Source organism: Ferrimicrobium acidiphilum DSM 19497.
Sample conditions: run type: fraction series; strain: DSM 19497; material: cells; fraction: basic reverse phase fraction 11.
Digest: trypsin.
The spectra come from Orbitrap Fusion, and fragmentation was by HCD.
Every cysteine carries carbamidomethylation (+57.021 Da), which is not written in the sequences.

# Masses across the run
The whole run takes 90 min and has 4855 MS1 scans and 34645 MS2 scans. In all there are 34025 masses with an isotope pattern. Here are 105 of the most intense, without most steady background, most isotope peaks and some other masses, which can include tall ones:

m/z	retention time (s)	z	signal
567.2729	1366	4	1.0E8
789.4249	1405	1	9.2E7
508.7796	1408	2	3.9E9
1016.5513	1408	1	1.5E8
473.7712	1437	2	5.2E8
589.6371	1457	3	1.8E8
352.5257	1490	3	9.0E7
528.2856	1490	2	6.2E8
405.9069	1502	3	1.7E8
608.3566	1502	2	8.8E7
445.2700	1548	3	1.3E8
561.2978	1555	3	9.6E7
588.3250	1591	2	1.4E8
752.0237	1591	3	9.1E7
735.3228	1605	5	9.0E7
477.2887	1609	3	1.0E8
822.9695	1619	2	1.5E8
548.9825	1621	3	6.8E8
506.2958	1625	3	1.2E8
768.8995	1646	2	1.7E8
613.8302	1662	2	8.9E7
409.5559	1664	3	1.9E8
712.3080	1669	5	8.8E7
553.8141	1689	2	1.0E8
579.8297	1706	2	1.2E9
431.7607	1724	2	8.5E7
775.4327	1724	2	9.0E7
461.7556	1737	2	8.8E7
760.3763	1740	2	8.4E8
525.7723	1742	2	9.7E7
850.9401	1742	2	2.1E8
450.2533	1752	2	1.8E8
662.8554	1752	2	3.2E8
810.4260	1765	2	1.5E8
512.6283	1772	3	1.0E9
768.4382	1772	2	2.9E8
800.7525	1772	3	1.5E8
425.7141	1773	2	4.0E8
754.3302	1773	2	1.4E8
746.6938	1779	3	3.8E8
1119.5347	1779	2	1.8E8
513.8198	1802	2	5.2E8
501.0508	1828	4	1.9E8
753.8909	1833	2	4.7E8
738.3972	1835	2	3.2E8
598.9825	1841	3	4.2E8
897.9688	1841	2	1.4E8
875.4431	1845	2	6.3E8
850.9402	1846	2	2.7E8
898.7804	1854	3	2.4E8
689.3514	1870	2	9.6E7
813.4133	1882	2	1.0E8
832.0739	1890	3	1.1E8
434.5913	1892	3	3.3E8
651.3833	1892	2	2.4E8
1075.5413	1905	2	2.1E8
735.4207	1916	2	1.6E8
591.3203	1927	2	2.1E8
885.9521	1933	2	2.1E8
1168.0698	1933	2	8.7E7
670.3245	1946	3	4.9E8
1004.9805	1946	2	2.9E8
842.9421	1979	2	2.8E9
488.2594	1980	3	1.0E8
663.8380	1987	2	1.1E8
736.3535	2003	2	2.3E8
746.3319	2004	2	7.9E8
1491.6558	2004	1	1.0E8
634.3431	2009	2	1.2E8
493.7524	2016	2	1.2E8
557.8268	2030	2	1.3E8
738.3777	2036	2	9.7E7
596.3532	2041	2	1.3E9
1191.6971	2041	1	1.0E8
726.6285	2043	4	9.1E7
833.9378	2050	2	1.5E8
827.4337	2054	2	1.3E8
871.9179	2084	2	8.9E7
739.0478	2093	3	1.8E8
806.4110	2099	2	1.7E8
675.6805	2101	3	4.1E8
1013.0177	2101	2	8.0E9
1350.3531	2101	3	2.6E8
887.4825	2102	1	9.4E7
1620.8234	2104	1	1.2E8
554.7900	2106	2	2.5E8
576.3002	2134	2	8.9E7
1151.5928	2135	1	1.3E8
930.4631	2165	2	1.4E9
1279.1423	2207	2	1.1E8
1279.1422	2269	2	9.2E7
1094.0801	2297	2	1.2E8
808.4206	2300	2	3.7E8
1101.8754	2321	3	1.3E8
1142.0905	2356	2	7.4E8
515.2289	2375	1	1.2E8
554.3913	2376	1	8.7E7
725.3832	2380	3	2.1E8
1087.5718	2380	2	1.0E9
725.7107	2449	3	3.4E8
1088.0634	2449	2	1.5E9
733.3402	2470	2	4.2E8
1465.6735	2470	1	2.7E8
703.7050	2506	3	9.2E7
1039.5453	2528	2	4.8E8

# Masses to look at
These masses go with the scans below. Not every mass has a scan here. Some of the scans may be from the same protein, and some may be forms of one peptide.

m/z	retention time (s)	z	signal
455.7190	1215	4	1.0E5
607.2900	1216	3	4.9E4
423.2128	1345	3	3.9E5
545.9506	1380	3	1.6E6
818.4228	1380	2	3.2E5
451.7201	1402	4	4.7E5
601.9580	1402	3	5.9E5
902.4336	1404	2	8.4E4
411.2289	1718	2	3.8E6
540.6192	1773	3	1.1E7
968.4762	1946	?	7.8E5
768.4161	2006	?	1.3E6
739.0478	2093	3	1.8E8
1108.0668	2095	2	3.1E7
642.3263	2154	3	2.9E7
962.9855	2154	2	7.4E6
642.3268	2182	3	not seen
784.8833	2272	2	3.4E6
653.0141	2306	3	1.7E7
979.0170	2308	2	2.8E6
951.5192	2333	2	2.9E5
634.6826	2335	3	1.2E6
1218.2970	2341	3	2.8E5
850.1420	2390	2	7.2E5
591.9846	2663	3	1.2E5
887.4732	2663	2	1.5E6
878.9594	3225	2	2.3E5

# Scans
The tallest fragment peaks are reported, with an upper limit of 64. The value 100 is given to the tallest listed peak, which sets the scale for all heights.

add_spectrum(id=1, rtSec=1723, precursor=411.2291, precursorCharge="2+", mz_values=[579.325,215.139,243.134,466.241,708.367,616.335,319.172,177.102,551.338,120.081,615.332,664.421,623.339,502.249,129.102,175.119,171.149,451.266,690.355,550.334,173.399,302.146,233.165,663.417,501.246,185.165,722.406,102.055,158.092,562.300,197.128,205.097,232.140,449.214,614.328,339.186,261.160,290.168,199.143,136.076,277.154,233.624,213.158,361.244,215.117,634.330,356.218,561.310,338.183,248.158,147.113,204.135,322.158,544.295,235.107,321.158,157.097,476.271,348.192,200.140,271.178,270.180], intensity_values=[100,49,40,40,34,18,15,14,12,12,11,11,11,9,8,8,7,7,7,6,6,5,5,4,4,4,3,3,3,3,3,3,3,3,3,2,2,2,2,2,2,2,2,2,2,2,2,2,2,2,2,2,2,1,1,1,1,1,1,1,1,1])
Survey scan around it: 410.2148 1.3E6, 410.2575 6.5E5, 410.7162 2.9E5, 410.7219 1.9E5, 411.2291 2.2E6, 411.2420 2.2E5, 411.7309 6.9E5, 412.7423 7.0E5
Marked peaks: 102.055 imm E | 120.081 imm F | 158.092 y1-NH3 | 175.119 y1 | 215.117 y2-NH3 | 215.139 a2 | 232.140 y2 | 233.165 internal LF-CO | 233.624 y4^2 | 235.107 internal FS | 243.134 b2 | 261.160 internal LF | 290.168 y5^2 | 302.146 y3-NH3 | 319.172 y3 | 348.192 internal LFS | 356.218 b3 | 449.214 y4-NH3 | 466.241 y4 | 561.310 y5-H2O | 562.300 y5-NH3 | 579.325 y5 | 690.355 y6-H2O | 708.367 y6
Possible peptides: {"LELFSGR": "99%"}

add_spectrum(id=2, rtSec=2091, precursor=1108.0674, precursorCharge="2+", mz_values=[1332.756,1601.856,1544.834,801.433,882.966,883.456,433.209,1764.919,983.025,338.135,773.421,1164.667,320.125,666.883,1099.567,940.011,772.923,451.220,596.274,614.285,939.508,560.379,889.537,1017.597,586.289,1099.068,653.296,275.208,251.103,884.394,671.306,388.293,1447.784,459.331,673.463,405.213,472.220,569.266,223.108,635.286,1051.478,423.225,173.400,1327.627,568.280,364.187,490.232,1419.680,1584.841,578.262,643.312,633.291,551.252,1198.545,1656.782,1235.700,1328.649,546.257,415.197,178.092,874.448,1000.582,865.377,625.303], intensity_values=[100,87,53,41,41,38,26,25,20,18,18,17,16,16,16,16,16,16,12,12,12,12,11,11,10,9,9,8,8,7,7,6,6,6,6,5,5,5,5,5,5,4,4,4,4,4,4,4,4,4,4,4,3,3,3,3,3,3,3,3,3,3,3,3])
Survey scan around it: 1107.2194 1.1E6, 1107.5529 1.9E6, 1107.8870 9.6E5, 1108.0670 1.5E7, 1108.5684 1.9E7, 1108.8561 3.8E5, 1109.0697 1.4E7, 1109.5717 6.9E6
Marked peaks: 223.108 a2 | 251.103 b2 | 275.208 y2 | 320.125 b3-H2O | 338.135 b3 | 364.187 internal YSL | 388.293 y3 | 423.225 a4 | 433.209 b4-H2O | 451.220 b4 | 459.331 y4 | 560.379 y5 | 586.289 a5 | 596.274 b5-H2O | 614.285 b5 | 643.312 a6 | 653.296 b6-H2O | 666.883 y12^2 | 671.306 b6 | 673.463 y6 | 772.923 y14^2 | 773.421 y14^2 13C | 801.433 y15^2 | 865.377 b8-H2O | 874.448 y16-NH3^2 | 882.966 y16^2 | 889.537 y8 | 939.508 y17^2 | 940.011 y17^2 13C | 983.025 y18^2 | 1017.597 y9 | 1051.478 b10 | 1099.068 prec-H2O^2 | 1099.567 prec-NH3^2 | 1164.667 y10 | 1198.545 b11 | 1235.700 y11 | 1332.756 y12 | 1447.784 y13 | 1544.834 y14 | 1584.841 y15-NH3 | 1601.856 y15 | 1764.919 y16
Possible peptides: {"SYSLYGPDPAFQSEITALKK": "99%"}

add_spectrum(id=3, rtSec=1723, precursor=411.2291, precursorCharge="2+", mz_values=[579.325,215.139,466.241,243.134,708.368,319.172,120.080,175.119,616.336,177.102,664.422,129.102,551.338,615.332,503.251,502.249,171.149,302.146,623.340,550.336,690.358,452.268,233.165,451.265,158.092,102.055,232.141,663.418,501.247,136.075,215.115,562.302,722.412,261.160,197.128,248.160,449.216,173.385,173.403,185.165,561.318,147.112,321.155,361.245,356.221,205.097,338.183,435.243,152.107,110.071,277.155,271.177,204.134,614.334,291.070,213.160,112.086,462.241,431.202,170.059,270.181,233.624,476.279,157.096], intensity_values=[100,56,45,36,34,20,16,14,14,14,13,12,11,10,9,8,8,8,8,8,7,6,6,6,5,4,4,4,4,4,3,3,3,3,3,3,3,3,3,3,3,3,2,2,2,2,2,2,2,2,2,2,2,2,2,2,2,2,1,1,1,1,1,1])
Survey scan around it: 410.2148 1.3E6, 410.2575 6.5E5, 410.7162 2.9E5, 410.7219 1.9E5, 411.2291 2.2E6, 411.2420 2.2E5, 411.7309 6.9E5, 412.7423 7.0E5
The same precursor as scan 1 and at about the same time. The peaks in common include scan 1's b3, y1, y2, y3, y4, y4^2, y5 and y6.
Marked peaks: 102.055 imm E | 112.086 imm R-NH3 | 120.080 imm F | 158.092 y1-NH3 | 175.119 y1 | 215.115 y2-NH3 | 215.139 a2 | 232.141 y2 | 233.165 internal LF-CO | 233.624 y4^2 | 243.134 b2 | 261.160 internal LF | 302.146 y3-NH3 | 319.172 y3 | 356.221 b3 | 449.216 y4-NH3 | 466.241 y4 | 561.318 y5-H2O | 562.302 y5-NH3 | 579.325 y5 | 690.358 y6-H2O | 708.368 y6
Possible peptides: {"LELFSGR": "99%"}

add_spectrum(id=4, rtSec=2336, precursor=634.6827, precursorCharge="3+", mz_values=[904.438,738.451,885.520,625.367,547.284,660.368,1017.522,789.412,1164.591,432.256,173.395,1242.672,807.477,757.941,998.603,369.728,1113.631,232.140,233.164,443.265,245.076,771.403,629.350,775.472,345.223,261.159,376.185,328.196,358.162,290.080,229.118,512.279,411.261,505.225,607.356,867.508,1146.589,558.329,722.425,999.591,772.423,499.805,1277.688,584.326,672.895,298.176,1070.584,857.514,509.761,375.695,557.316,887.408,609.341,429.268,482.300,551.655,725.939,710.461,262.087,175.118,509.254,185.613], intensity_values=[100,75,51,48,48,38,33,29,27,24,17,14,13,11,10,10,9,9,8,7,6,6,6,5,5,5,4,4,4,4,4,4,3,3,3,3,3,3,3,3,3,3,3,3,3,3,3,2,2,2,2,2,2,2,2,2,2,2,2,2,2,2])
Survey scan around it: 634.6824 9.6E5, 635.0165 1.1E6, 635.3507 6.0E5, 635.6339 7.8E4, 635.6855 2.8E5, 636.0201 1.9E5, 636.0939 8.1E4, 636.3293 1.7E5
Marked peaks: 175.118 y1 | 229.118 internal ID | 232.140 y2 | 233.164 internal IF-CO | 245.076 internal DE | 261.159 internal IF | 298.176 internal PSI | 328.196 b3 | 345.223 y3 | 358.162 internal IDE | 369.728 b7^2 | 376.185 internal FID | 411.261 internal PSII | 432.256 y4 | 443.265 b8^2 | 499.805 b9^2 | 505.225 internal FIDE | 512.279 b5 | 547.284 y5 | 557.316 b10^2 | 558.329 internal PSIIF | 607.356 b6-H2O | 625.367 b6 | 660.368 y6 | 710.461 a7 | 738.451 b7 | 771.403 y7-H2O | 789.412 y7 | 867.508 b8-H2O | 885.520 b8 | 887.408 y8-NH3 | 904.438 y8 | 998.603 b9 | 1017.522 y9 | 1113.631 b10 | 1146.589 y10-H2O | 1164.591 y10 | 1242.672 b11
Possible peptides: {"KQAPSIIFIDEIDSIGR": "99%"}

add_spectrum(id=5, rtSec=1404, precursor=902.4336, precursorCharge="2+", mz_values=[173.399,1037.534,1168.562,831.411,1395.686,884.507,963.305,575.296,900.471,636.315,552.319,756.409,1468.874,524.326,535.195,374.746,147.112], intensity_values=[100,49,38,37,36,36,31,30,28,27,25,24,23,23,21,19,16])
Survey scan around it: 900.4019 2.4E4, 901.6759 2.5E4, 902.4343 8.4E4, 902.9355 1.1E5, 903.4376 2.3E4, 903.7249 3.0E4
Marked peaks: 636.315 b6 | 831.411 y13^2 | 900.471 y7 | 1037.534 y8 | 1168.562 y9 | 1395.686 y11
Possible peptides: {"AAHEQVMHSLQYAYR": "90%"}

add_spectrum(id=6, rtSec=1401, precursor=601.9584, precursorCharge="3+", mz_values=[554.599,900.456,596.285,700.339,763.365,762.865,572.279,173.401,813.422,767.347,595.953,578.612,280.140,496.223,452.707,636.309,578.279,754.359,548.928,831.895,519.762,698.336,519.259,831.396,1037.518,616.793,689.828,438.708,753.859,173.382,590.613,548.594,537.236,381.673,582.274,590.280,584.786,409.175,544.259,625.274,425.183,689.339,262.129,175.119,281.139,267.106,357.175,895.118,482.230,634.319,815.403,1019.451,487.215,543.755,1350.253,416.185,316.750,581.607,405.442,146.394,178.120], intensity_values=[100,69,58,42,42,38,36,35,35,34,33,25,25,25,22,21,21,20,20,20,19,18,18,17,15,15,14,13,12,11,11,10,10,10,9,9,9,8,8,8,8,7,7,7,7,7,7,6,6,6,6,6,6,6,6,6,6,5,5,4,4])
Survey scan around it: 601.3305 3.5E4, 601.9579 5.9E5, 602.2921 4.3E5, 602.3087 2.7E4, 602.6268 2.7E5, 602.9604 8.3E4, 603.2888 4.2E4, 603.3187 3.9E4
The same neutral mass as scan 5, at another charge and at about the same time. The peaks in common include scan 5's b6, y7, y8 and y13^2.
Marked peaks: 175.119 y1 | 262.129 b3-H2O | 267.106 internal HE | 280.140 b3 | 357.175 internal EQV | 452.707 b8^2 | 487.215 b9-H2O^2 | 496.223 b9^2 | 519.259 y8^2 | 519.762 y8^2 13C | 537.236 b5 | 543.755 b10-H2O^2 | 544.259 b10-H2O^2 13C | 554.599 y13^3 | 572.279 y4 | 578.279 y14^3 | 578.612 y14^3 13C | 584.786 y9^2 | 595.953 prec-H2O^3 | 596.285 prec-NH3^3 | 616.793 b11^2 | 634.319 y10^2 | 636.309 b6 | 689.339 y11-H2O^2 | 689.828 y11-NH3^2 | 700.339 y5 | 753.859 y12-H2O^2 | 754.359 y12-NH3^2 | 762.865 y12^2 | 763.365 y12^2 13C | 767.347 b7 | 813.422 y6 | 831.396 y13^2 | 831.895 y13^2 13C | 900.456 y7 | 1037.518 y8
Possible peptides: {"AAHEQVMHSLQYAYR": "99%"}

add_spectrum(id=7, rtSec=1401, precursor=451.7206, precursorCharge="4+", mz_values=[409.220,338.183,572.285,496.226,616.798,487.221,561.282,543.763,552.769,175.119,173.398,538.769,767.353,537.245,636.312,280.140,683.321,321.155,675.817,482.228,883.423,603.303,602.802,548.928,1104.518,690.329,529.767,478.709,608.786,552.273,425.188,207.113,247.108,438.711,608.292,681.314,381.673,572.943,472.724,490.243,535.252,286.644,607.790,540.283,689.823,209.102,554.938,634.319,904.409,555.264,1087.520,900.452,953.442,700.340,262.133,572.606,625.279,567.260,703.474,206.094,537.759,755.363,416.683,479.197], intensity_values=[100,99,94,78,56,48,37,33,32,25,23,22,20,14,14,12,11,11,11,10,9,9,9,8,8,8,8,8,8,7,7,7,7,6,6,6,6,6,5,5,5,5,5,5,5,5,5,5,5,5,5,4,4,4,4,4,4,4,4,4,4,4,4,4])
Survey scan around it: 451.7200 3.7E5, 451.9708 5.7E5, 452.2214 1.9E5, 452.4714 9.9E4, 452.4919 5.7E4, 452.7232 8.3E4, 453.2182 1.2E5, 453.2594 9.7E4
Same neutral mass as scan 6, in a different charge state and at about the same time. Recurring here: that scan's b7, b9^2, b11^2, y1, y4, y5, y7 and y10^2.
Marked peaks: 175.119 y1 | 209.102 internal AH | 262.133 b3-H2O | 280.140 b3 | 286.644 y4^2 | 321.155 y2-NH3 | 338.183 y2 | 409.220 y3 | 487.221 b9-H2O^2 | 496.226 b9^2 | 537.245 b5 | 543.763 b10-H2O^2 | 552.769 b10^2 | 555.264 y4-NH3 | 572.285 y4 | 607.790 b11-H2O^2 | 608.292 b11-NH3^2 | 616.798 b11^2 | 634.319 y10^2 | 636.312 b6 | 683.321 y5-NH3 | 689.823 b12-NH3^2 | 690.329 b12-NH3^2 13C | 700.340 y5 | 767.353 b7 | 883.423 y7-NH3 | 900.452 y7 | 904.409 b8 | 1104.518 b10
Possible peptides: {"AAHEQVMHSLQYAYR": "99%"}

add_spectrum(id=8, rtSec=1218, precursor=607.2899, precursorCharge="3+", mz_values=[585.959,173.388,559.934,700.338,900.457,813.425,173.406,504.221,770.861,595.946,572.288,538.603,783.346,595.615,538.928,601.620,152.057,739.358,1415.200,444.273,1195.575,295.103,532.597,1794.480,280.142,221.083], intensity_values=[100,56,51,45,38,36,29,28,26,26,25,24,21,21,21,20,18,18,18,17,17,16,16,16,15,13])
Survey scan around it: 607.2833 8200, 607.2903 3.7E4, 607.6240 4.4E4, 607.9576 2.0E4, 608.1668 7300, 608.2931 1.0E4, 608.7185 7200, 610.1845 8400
Relative to scan 6, this peptide measures about 15.99 Da heavier. Recurring here: scan 6's b3, y4, y5, y6 and y7. Shifted by that mass, divided by the ion's charge: scan 6's b7 to 783.346, b9^2 to 504.221, y12^2 to 770.861, y13^3 to 559.934.
Marked peaks: 280.142 b3 | 504.221 b9^2 | 559.934 y13^3 | 572.288 y4 | 585.959 prec-CH4SO^3 | 601.620 prec-NH3^3 | 700.338 y5 | 770.861 y12^2 | 783.346 b7 | 813.425 y6 | 900.457 y7
Possible peptides: {"AAHEQVM(ox)HSLQYAYR": "90%"}

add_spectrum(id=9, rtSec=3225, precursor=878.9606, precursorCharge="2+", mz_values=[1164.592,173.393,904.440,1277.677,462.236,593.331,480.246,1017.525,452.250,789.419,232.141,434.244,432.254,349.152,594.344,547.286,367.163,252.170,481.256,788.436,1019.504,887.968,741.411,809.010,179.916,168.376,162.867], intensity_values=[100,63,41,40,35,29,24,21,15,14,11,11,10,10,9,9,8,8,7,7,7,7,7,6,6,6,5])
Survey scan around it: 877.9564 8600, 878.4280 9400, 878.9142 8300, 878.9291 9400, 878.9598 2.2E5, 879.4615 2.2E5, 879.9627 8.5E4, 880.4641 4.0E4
Against scan 4, this peptide measures about 145.12 Da lighter. The peaks in common include that scan's y2, y4, y5, y7, y8, y9 and y10. Shifted by that mass: that scan's b5 to 367.163 (b4 here), b6 to 480.246 (b5 here), b7 to 593.331 (b6 here).
Marked peaks: 232.141 y2 | 349.152 b4-H2O | 367.163 b4 | 432.254 y4 | 452.250 a5 | 462.236 b5-H2O | 480.246 b5 | 547.286 y5 | 593.331 b6 | 789.419 y7 | 904.440 y8 | 1017.525 y9 | 1164.592 y10 | 1277.677 y11
Possible peptides: {"(pyro)-QAPSIIFIDEIDSIGR": "99%"}

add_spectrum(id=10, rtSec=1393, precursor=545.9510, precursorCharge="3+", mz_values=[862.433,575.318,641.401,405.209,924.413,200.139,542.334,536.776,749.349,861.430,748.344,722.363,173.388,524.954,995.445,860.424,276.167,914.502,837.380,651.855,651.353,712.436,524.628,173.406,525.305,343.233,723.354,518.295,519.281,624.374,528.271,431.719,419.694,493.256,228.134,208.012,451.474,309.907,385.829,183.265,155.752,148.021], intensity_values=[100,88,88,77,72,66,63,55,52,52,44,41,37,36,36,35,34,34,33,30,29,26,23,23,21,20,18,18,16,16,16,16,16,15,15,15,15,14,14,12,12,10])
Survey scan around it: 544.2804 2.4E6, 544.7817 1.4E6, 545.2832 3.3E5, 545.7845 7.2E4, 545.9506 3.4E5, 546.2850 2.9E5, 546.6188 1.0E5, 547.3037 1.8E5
Marked peaks: 200.139 internal QV-CO | 228.134 internal QV | 276.167 y2 | 343.233 b3 | 405.209 y3 | 518.295 y4 | 525.305 b5-NH3 | 542.334 b5 | 575.318 y5 | 624.374 b6-NH3 | 641.401 b6 | 712.436 b7 | 722.363 y6 | 837.380 y7 | 914.502 b9 | 924.413 y8 | 995.445 y9
Possible peptides: {"KTIAQVASDM(ox)GIETR": "99%"}

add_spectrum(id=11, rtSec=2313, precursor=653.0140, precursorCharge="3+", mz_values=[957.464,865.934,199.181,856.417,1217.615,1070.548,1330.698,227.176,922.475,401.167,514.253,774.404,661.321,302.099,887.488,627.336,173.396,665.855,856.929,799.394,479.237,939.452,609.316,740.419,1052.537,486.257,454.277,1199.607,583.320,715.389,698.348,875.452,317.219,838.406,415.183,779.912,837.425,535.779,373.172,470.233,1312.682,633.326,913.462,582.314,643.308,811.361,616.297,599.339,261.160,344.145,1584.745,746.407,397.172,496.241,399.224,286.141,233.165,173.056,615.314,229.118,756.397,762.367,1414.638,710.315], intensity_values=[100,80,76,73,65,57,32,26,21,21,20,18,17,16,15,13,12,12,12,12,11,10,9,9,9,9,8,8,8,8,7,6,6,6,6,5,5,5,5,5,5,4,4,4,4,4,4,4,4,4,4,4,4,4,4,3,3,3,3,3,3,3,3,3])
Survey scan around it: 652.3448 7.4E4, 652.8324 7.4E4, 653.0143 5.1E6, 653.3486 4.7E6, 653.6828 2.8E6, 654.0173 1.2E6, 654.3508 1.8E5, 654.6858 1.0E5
Marked peaks: 173.056 internal GD | 199.181 a2 | 227.176 b2 | 229.118 internal EV | 233.165 internal LF-CO | 261.160 internal LF | 286.141 internal LGD | 302.099 internal GDE | 317.219 y3 | 344.145 internal DEV | 399.224 b4 | 401.167 internal GDEV | 415.183 internal LGDE | 454.277 y4 | 470.233 y9-H2O^2 | 479.237 y9^2 | 535.779 y10^2 | 583.320 y5 | 599.339 a6 | 609.316 y11^2 | 627.336 b6 | 665.855 y12^2 | 698.348 y6 | 715.389 y13^2 | 740.419 b7 | 779.912 y14^2 | 799.394 y7 | 837.425 y15^2 | 838.406 y8-H2O | 856.417 y8 | 856.929 y16-H2O^2 | 865.934 y16^2 | 887.488 b8 | 922.475 y17^2 | 939.452 y9-H2O | 957.464 y9 | 1052.537 y10-H2O | 1070.548 y10 | 1199.607 y11-H2O | 1217.615 y11 | 1312.682 y12-H2O | 1330.698 y12
Possible peptides: {"LLGDEVLFLTGTDEHGLK": "99%"}

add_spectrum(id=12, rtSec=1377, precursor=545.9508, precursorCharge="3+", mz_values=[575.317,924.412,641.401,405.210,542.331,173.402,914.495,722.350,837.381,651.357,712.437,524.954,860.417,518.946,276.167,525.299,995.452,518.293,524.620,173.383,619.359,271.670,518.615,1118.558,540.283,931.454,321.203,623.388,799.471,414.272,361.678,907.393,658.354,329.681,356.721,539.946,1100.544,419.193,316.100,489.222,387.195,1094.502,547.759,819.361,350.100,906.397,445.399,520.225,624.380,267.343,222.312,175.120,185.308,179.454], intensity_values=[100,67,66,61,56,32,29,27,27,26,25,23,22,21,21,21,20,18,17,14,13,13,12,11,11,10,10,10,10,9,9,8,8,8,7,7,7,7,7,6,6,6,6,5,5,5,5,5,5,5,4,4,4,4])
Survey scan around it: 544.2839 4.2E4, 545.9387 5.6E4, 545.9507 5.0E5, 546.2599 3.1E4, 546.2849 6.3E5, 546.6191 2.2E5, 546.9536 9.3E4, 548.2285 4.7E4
Same precursor as scan 10 and at about the same time. Shared peaks include scan 10's y2, y3, y4, y5, y6, y7, y8 and y9.
Marked peaks: 175.120 y1 | 271.670 b5^2 | 276.167 y2 | 321.203 b6^2 | 329.681 y6-CH4SO^2 | 350.100 internal SDM(ox) | 356.721 b7^2 | 361.678 y6^2 | 387.195 y3-H2O | 405.210 y3 | 414.272 b4 | 419.193 y7^2 | 489.222 y9-H2O^2 | 518.293 y4 | 524.620 prec-CH4SO^3 | 524.954 prec-CH4SO^3 13C | 525.299 b5-NH3 | 539.946 prec-H2O^3 | 540.283 prec-NH3^3 | 542.331 b5 | 547.759 y10^2 | 575.317 y5 | 623.388 b6-H2O | 624.380 b6-NH3 | 641.401 b6 | 658.354 y6-CH4SO | 712.437 b7 | 722.350 y6 | 799.471 b8 | 819.361 y7-H2O | 837.381 y7 | 860.417 y8-CH4SO | 906.397 y8-H2O | 907.393 y8-NH3 | 914.495 b9 | 924.412 y8 | 931.454 y9-CH4SO | 995.452 y9 | 1100.544 b11-H2O | 1118.558 b11
Possible peptides: {"KTIAQVASDM(ox)GIETR": "99%"}

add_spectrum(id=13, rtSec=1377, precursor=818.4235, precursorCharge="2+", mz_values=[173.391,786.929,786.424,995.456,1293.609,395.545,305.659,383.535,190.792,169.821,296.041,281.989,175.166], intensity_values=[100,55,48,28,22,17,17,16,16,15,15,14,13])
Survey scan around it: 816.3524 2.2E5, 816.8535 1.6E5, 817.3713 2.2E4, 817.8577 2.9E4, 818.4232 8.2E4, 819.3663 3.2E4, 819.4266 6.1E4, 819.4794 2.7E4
Marked peaks: 786.424 prec-CH4SO^2 | 786.929 prec-CH4SO^2 13C | 995.456 y9 | 1293.609 y12
Possible peptides: {"KTIAQVASDM(ox)GIETR": "60%"}

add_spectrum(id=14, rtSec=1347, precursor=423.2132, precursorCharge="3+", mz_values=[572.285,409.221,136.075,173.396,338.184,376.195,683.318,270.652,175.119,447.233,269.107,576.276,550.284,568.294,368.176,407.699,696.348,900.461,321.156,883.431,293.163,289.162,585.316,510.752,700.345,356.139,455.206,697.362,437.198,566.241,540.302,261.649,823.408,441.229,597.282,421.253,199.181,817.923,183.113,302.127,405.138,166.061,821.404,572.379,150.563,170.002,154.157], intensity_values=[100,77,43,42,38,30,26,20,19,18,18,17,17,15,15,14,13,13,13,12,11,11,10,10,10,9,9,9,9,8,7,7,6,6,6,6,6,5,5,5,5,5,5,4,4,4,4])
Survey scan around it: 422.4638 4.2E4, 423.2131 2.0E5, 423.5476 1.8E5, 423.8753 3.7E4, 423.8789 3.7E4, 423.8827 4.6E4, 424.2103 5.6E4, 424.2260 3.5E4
Relative to scan 7, the neutral mass is about 536.24 Da lighter. The peaks in common include scan 7's y1, y2, y3, y4, y5 and y7. Shifted by that mass: scan 7's b8 to 368.176 (b3 here), b10 to 568.294 (b5 here).
Marked peaks: 136.075 imm Y | 175.119 y1 | 269.107 internal MH | 321.156 y2-NH3 | 338.184 y2 | 356.139 internal MHS | 368.176 b3 | 409.221 y3 | 437.198 b4-H2O | 455.206 b4 | 510.752 y8-NH3^2 | 540.302 a5 | 550.284 b5-H2O | 568.294 b5 | 572.285 y4 | 576.276 y9-NH3^2 | 683.318 y5-NH3 | 696.348 b6 | 700.345 y5 | 883.431 y7-NH3 | 900.461 y7
Possible peptides: {"VMHSLQYAYR": "99%"}

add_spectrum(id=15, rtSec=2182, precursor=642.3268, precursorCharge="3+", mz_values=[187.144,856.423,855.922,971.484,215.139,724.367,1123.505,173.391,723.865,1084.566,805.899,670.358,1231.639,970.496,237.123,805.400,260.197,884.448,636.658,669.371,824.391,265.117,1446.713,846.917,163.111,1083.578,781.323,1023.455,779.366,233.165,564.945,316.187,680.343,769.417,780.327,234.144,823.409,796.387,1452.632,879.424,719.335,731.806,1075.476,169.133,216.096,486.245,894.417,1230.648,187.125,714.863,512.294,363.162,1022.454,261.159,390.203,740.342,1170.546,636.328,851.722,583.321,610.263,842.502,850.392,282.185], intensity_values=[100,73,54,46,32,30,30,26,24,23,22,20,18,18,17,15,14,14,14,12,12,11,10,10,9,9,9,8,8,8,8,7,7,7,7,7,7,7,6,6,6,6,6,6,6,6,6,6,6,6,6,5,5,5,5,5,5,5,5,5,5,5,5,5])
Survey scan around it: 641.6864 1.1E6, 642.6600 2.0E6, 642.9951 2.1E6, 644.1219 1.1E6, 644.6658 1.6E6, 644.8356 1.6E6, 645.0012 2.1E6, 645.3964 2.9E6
Marked peaks: 187.144 a2 | 215.139 b2 | 216.096 internal SQ | 233.165 internal FL-CO | 237.123 internal TY-CO | 260.197 y2 | 261.159 internal FL | 265.117 internal TY | 316.187 b3 | 486.245 y9^2 | 583.321 y5 | 636.328 prec-H2O^3 | 636.658 prec-NH3^3 | 670.358 y6 | 680.343 y12^2 | 714.863 y13-H2O^2 | 723.865 y13^2 | 724.367 y13^2 13C | 769.417 y7 | 796.387 y14-H2O^2 | 805.400 y14^2 | 805.899 y14^2 13C | 823.409 b7-H2O | 824.391 b7-NH3 | 846.917 y15-H2O^2 | 855.922 y15^2 | 856.423 y15^2 13C | 884.448 y8 | 971.484 y9 | 1084.566 y10 | 1231.639 y11 | 1446.713 y13
Possible peptides: {"TLTYSQFLSDVSAHN(deam)IK": "95%"}

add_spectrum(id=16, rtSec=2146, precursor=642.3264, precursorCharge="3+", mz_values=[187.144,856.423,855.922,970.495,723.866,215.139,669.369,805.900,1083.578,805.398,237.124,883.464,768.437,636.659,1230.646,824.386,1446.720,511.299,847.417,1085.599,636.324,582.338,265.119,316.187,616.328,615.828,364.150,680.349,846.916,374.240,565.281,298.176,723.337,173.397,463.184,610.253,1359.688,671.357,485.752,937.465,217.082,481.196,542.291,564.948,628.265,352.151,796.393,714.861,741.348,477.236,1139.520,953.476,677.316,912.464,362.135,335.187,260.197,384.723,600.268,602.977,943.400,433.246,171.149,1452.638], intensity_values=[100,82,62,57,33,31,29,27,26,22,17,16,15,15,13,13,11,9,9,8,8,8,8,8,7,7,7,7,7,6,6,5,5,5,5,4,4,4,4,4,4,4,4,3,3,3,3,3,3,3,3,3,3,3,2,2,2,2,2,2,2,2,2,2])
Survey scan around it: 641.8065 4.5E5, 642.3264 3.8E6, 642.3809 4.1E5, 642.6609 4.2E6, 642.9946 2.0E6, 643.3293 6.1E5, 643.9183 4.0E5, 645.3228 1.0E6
Same precursor as scan 15. A modification may sit on another residue here, which would move the fragments between the two sites. Shared peaks include scan 15's b2, b3, y2, y12^2, y13, y13^2, y14^2 and y15^2.
Marked peaks: 187.144 a2 | 215.139 b2 | 217.082 internal SQ(deam) | 237.124 internal TY-CO | 260.197 y2 | 265.119 internal TY | 298.176 b3-H2O | 316.187 b3 | 335.187 y6^2 | 352.151 internal TYS | 364.150 internal SQ(deam)F | 374.240 y3 | 384.723 y7^2 | 477.236 y9-NH3^2 | 481.196 internal TYSQ(deam) | 485.752 y9^2 | 511.299 y4 | 542.291 y10^2 | 582.338 y5 | 615.828 y11^2 | 616.328 y11^2 13C | 636.324 prec-H2O^3 | 636.659 prec-H2O^3 13C | 669.369 y6 | 677.316 b6-H2O | 680.349 y12^2 | 714.861 y13-H2O^2 | 723.866 y13^2 | 768.437 y7 | 796.393 y14-H2O^2 | 805.398 y14^2 | 805.900 y14^2 13C | 824.386 b7-H2O | 846.916 y15-H2O^2 | 847.417 y15-H2O^2 13C | 855.922 y15^2 | 856.423 y15^2 13C | 883.464 y8 | 912.464 y16^2 | 937.465 b8-H2O | 953.476 y9-NH3 | 970.495 y9 | 1083.578 y10 | 1139.520 b10-H2O | 1230.646 y11 | 1359.688 y12 | 1446.720 y13
Possible peptides: {"TLTYSQ(deam)FLSDVSAHNIK": "99%"}

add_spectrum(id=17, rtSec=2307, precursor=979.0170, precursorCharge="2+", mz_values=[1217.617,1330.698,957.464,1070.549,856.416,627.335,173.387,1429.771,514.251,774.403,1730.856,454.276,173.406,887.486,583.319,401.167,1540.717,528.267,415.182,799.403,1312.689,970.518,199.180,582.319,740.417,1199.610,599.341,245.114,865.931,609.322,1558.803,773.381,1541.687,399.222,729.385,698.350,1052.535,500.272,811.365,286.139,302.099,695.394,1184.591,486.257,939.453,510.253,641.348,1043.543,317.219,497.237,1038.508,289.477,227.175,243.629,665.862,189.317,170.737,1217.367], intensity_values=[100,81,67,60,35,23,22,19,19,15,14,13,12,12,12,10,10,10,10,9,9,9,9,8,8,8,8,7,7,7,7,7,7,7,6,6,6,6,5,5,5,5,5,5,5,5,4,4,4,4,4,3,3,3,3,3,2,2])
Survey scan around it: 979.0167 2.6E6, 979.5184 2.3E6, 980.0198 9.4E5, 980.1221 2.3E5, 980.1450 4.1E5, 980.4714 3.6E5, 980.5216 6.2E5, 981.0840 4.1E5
Same neutral mass as scan 11, at another charge and at about the same time. The peaks in common include scan 11's y6, y7, y8, y9, y10, y11, y12 and y16^2.
Marked peaks: 199.180 a2 | 227.175 b2 | 286.139 internal LGD | 302.099 internal GDE | 317.219 y3 | 399.222 b4 | 401.167 internal GDEV | 415.182 internal LGDE | 454.276 y4 | 500.272 a5 | 510.253 b5-H2O | 528.267 b5 | 583.319 y5 | 599.341 a6 | 627.335 b6 | 698.350 y6 | 740.417 b7 | 799.403 y7 | 856.416 y8 | 865.931 y16^2 | 887.486 b8 | 939.453 y9-H2O | 957.464 y9 | 1052.535 y10-H2O | 1070.549 y10 | 1199.610 y11-H2O | 1217.617 y11 | 1312.689 y12-H2O | 1330.698 y12 | 1429.771 y13 | 1558.803 y14 | 1730.856 y16
Possible peptides: {"LLGDEVLFLTGTDEHGLK": "99%"}

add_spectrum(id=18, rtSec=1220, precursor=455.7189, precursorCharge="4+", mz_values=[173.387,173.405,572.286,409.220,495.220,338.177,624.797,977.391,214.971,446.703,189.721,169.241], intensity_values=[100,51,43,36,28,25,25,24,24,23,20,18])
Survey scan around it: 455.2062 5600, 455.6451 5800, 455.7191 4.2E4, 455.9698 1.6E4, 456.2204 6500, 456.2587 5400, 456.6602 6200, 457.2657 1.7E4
Against scan 7, the neutral mass is about 15.99 Da heavier. Recurring here: scan 7's y2, y3 and y4. Shifted by that mass, divided by the ion's charge: that scan's b11^2 to 624.797.
Marked peaks: 338.177 y2 | 409.220 y3 | 495.220 b9-H2O^2 | 572.286 y4 | 624.797 b11^2
Possible peptides: {"AAHEQVM(ox)HSLQYAYR": "60%"}

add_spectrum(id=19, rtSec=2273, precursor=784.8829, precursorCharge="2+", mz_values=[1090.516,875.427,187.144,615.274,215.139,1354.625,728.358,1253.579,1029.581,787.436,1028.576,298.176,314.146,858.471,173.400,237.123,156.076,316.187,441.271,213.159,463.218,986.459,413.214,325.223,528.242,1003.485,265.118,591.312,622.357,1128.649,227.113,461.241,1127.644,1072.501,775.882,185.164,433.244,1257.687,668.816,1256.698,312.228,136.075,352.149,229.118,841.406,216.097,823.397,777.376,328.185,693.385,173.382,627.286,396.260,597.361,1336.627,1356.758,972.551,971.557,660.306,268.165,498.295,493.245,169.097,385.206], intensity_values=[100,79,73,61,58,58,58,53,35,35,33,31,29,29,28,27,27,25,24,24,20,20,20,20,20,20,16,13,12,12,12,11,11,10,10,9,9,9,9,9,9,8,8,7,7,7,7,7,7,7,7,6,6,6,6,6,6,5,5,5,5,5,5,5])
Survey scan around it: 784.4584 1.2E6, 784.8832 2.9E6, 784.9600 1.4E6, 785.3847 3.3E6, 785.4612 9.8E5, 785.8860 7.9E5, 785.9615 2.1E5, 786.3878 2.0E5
Against scan 16, this peptide measures about 356.21 Da lighter. The peaks in common include scan 16's b2 and b3. Shifted by that mass: scan 16's y12 to 1003.485 (y9 here), y13 to 1090.516 (y10 here).
Marked peaks: 136.075 imm Y | 156.076 y1 | 187.144 a2 | 215.139 b2 | 216.097 internal SQ | 227.113 y2 | 237.123 internal TY-CO | 265.118 internal TY | 298.176 b3-H2O | 314.146 y3 | 316.187 b3 | 352.149 internal TYS | 413.214 y4 | 461.241 b4-H2O | 463.218 internal FLSD | 493.245 y9-H2O^2 | 528.242 y5 | 615.274 y6 | 668.816 y12-H2O^2 | 728.358 y7 | 775.882 prec-H2O^2 | 823.397 b7-H2O | 841.406 b7 | 875.427 y8 | 986.459 y9-NH3 | 1003.485 y9 | 1072.501 y10-H2O | 1090.516 y10 | 1253.579 y11 | 1336.627 y12-H2O | 1354.625 y12
Possible peptides: {"TLTYSQFLSDVSAH": "99%"}

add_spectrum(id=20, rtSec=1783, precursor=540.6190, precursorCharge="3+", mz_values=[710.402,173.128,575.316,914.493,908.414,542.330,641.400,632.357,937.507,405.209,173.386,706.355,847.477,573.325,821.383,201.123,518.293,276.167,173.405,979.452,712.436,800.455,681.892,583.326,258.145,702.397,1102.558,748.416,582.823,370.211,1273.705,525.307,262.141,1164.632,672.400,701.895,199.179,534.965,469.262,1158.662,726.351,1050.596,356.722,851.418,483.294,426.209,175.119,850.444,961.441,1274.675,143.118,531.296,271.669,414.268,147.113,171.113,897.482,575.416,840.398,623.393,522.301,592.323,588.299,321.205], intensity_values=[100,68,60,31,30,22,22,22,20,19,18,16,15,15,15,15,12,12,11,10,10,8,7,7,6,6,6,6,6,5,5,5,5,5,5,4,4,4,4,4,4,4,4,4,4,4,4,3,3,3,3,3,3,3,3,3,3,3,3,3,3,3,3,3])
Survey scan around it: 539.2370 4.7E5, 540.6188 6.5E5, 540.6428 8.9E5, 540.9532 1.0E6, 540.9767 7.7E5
Compared with scan 12, this peptide measures about 16.00 Da lighter. Recurring here: scan 12's b7, b7^2, b9, y1, y2, y3, y4 and y5. Moved by the same mass: scan 12's b11 to 1102.558, y6 to 706.355, y7 to 821.383, y8 to 908.414, y9 to 979.452.
Marked peaks: 143.118 internal VA-CO | 171.113 internal VA | 175.119 y1 | 258.145 internal VAS | 271.669 b5^2 | 276.167 y2 | 321.205 b6^2 | 356.722 b7^2 | 370.211 internal AQVA | 405.209 y3 | 414.268 b4 | 518.293 y4 | 525.307 b5-NH3 | 542.330 b5 | 575.316 y5 | 623.393 b6-H2O | 641.400 b6 | 706.355 y6 | 712.436 b7 | 821.383 y7 | 908.414 y8 | 914.493 b9 | 961.441 y9-H2O | 979.452 y9 | 1102.558 b11
Possible peptides: {"KTIAQVASDMGIETR": "99%"}

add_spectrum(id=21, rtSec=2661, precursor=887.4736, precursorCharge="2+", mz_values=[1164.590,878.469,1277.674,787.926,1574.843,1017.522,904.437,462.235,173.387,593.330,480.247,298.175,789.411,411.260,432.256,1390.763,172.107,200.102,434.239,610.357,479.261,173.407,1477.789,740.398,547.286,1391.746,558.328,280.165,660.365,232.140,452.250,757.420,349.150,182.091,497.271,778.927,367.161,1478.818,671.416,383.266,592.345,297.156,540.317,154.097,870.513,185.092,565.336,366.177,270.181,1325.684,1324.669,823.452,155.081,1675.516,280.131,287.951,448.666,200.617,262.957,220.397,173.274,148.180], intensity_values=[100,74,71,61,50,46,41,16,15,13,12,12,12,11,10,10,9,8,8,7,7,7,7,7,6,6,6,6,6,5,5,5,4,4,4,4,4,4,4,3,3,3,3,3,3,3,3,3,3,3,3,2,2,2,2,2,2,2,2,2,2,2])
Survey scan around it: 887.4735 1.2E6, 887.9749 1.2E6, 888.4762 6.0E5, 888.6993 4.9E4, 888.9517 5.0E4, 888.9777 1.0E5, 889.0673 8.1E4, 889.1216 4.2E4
Against scan 9, this peptide measures about 17.03 Da heavier. The peaks in common include scan 9's y2, y4, y5, y7, y8, y9, y10 and y11. Shifted by that mass: scan 9's b5 to 497.271, b6 to 610.357.
Marked peaks: 172.107 a2 | 182.091 b2-H2O | 185.092 internal PS | 200.102 b2 | 232.140 y2 | 280.131 b3-NH3 | 280.165 internal PSI-H2O | 297.156 b3 | 298.175 internal PSI | 366.177 b4-H2O | 367.161 b4-NH3 | 411.260 internal PSII | 432.256 y4 | 479.261 b5-H2O | 480.247 b5-NH3 | 497.271 b5 | 547.286 y5 | 558.328 internal PSIIF | 592.345 b6-H2O | 593.330 b6-NH3 | 610.357 b6 | 660.365 y6 | 671.416 internal PSIIFI | 740.398 b7-NH3 | 757.420 b7 | 778.927 y14-H2O^2 | 787.926 y14^2 | 789.411 y7 | 870.513 b8 | 878.469 prec-H2O^2 | 904.437 y8 | 1017.522 y9 | 1164.590 y10 | 1277.674 y11 | 1324.669 b12-H2O | 1325.684 b12-H2O 13C | 1390.763 y12 | 1477.789 y13 | 1574.843 y14
Possible peptides: {"QAPSIIFIDEIDSIGR": "99%"}

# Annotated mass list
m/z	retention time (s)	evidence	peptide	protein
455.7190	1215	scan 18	AAHEQVM(ox)HSLQYAYR (uncertain)	rplT, if the peptide is right
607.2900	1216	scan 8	AAHEQVM(ox)HSLQYAYR	rplT
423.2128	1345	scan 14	VMHSLQYAYR	rplT
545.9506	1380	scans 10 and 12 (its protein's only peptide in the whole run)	KTIAQVASDM(ox)GIETR	ilvE2 (rests on one peptide)
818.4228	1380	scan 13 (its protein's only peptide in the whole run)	KTIAQVASDM(ox)GIETR (uncertain)	ilvE2, if the peptide is right (rests on one peptide)
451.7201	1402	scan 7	AAHEQVMHSLQYAYR	rplT
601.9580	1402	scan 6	AAHEQVMHSLQYAYR	rplT
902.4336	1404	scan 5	AAHEQVMHSLQYAYR	rplT
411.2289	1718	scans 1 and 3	LELFSGR	prs
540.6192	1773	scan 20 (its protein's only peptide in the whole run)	KTIAQVASDMGIETR	ilvE2 (rests on one peptide)
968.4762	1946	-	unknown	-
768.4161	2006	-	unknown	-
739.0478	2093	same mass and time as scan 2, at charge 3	SYSLYGPDPAFQSEITALKK	ftsH1
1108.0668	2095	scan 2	SYSLYGPDPAFQSEITALKK	ftsH1
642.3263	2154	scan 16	TLTYSQ(deam)FLSDVSAHNIK	ftsH1
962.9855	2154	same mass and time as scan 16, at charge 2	TLTYSQ(deam)FLSDVSAHNIK	ftsH1
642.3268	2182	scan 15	TLTYSQFLSDVSAHN(deam)IK	ftsH1
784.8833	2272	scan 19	TLTYSQFLSDVSAH	ftsH1
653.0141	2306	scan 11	LLGDEVLFLTGTDEHGLK	metG
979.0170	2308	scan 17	LLGDEVLFLTGTDEHGLK	metG
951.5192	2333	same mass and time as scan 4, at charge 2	KQAPSIIFIDEIDSIGR	ftsH1
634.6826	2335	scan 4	KQAPSIIFIDEIDSIGR	ftsH1
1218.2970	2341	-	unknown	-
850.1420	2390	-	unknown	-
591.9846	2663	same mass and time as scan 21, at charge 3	QAPSIIFIDEIDSIGR	ftsH1
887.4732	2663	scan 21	QAPSIIFIDEIDSIGR	ftsH1
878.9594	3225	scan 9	(pyro)-QAPSIIFIDEIDSIGR	ftsH1

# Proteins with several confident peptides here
- Scans 2, 4, 9, 15, 16, 19 and 21: 5 peptides of ATP-dependent zinc metalloprotease FtsH (ftsH1, A0A0D8FZ00). These scans cover residues 74-90, 110-129 and 286-302 of its 679 residues.
- Scans 5, 6, 7, 8 and 14: 2 peptides of Large ribosomal subunit protein bL20 (rplT, A0A0D8FT79). These scans cover residues 34-48 of its 116 residues. Scan 18 may belong here too.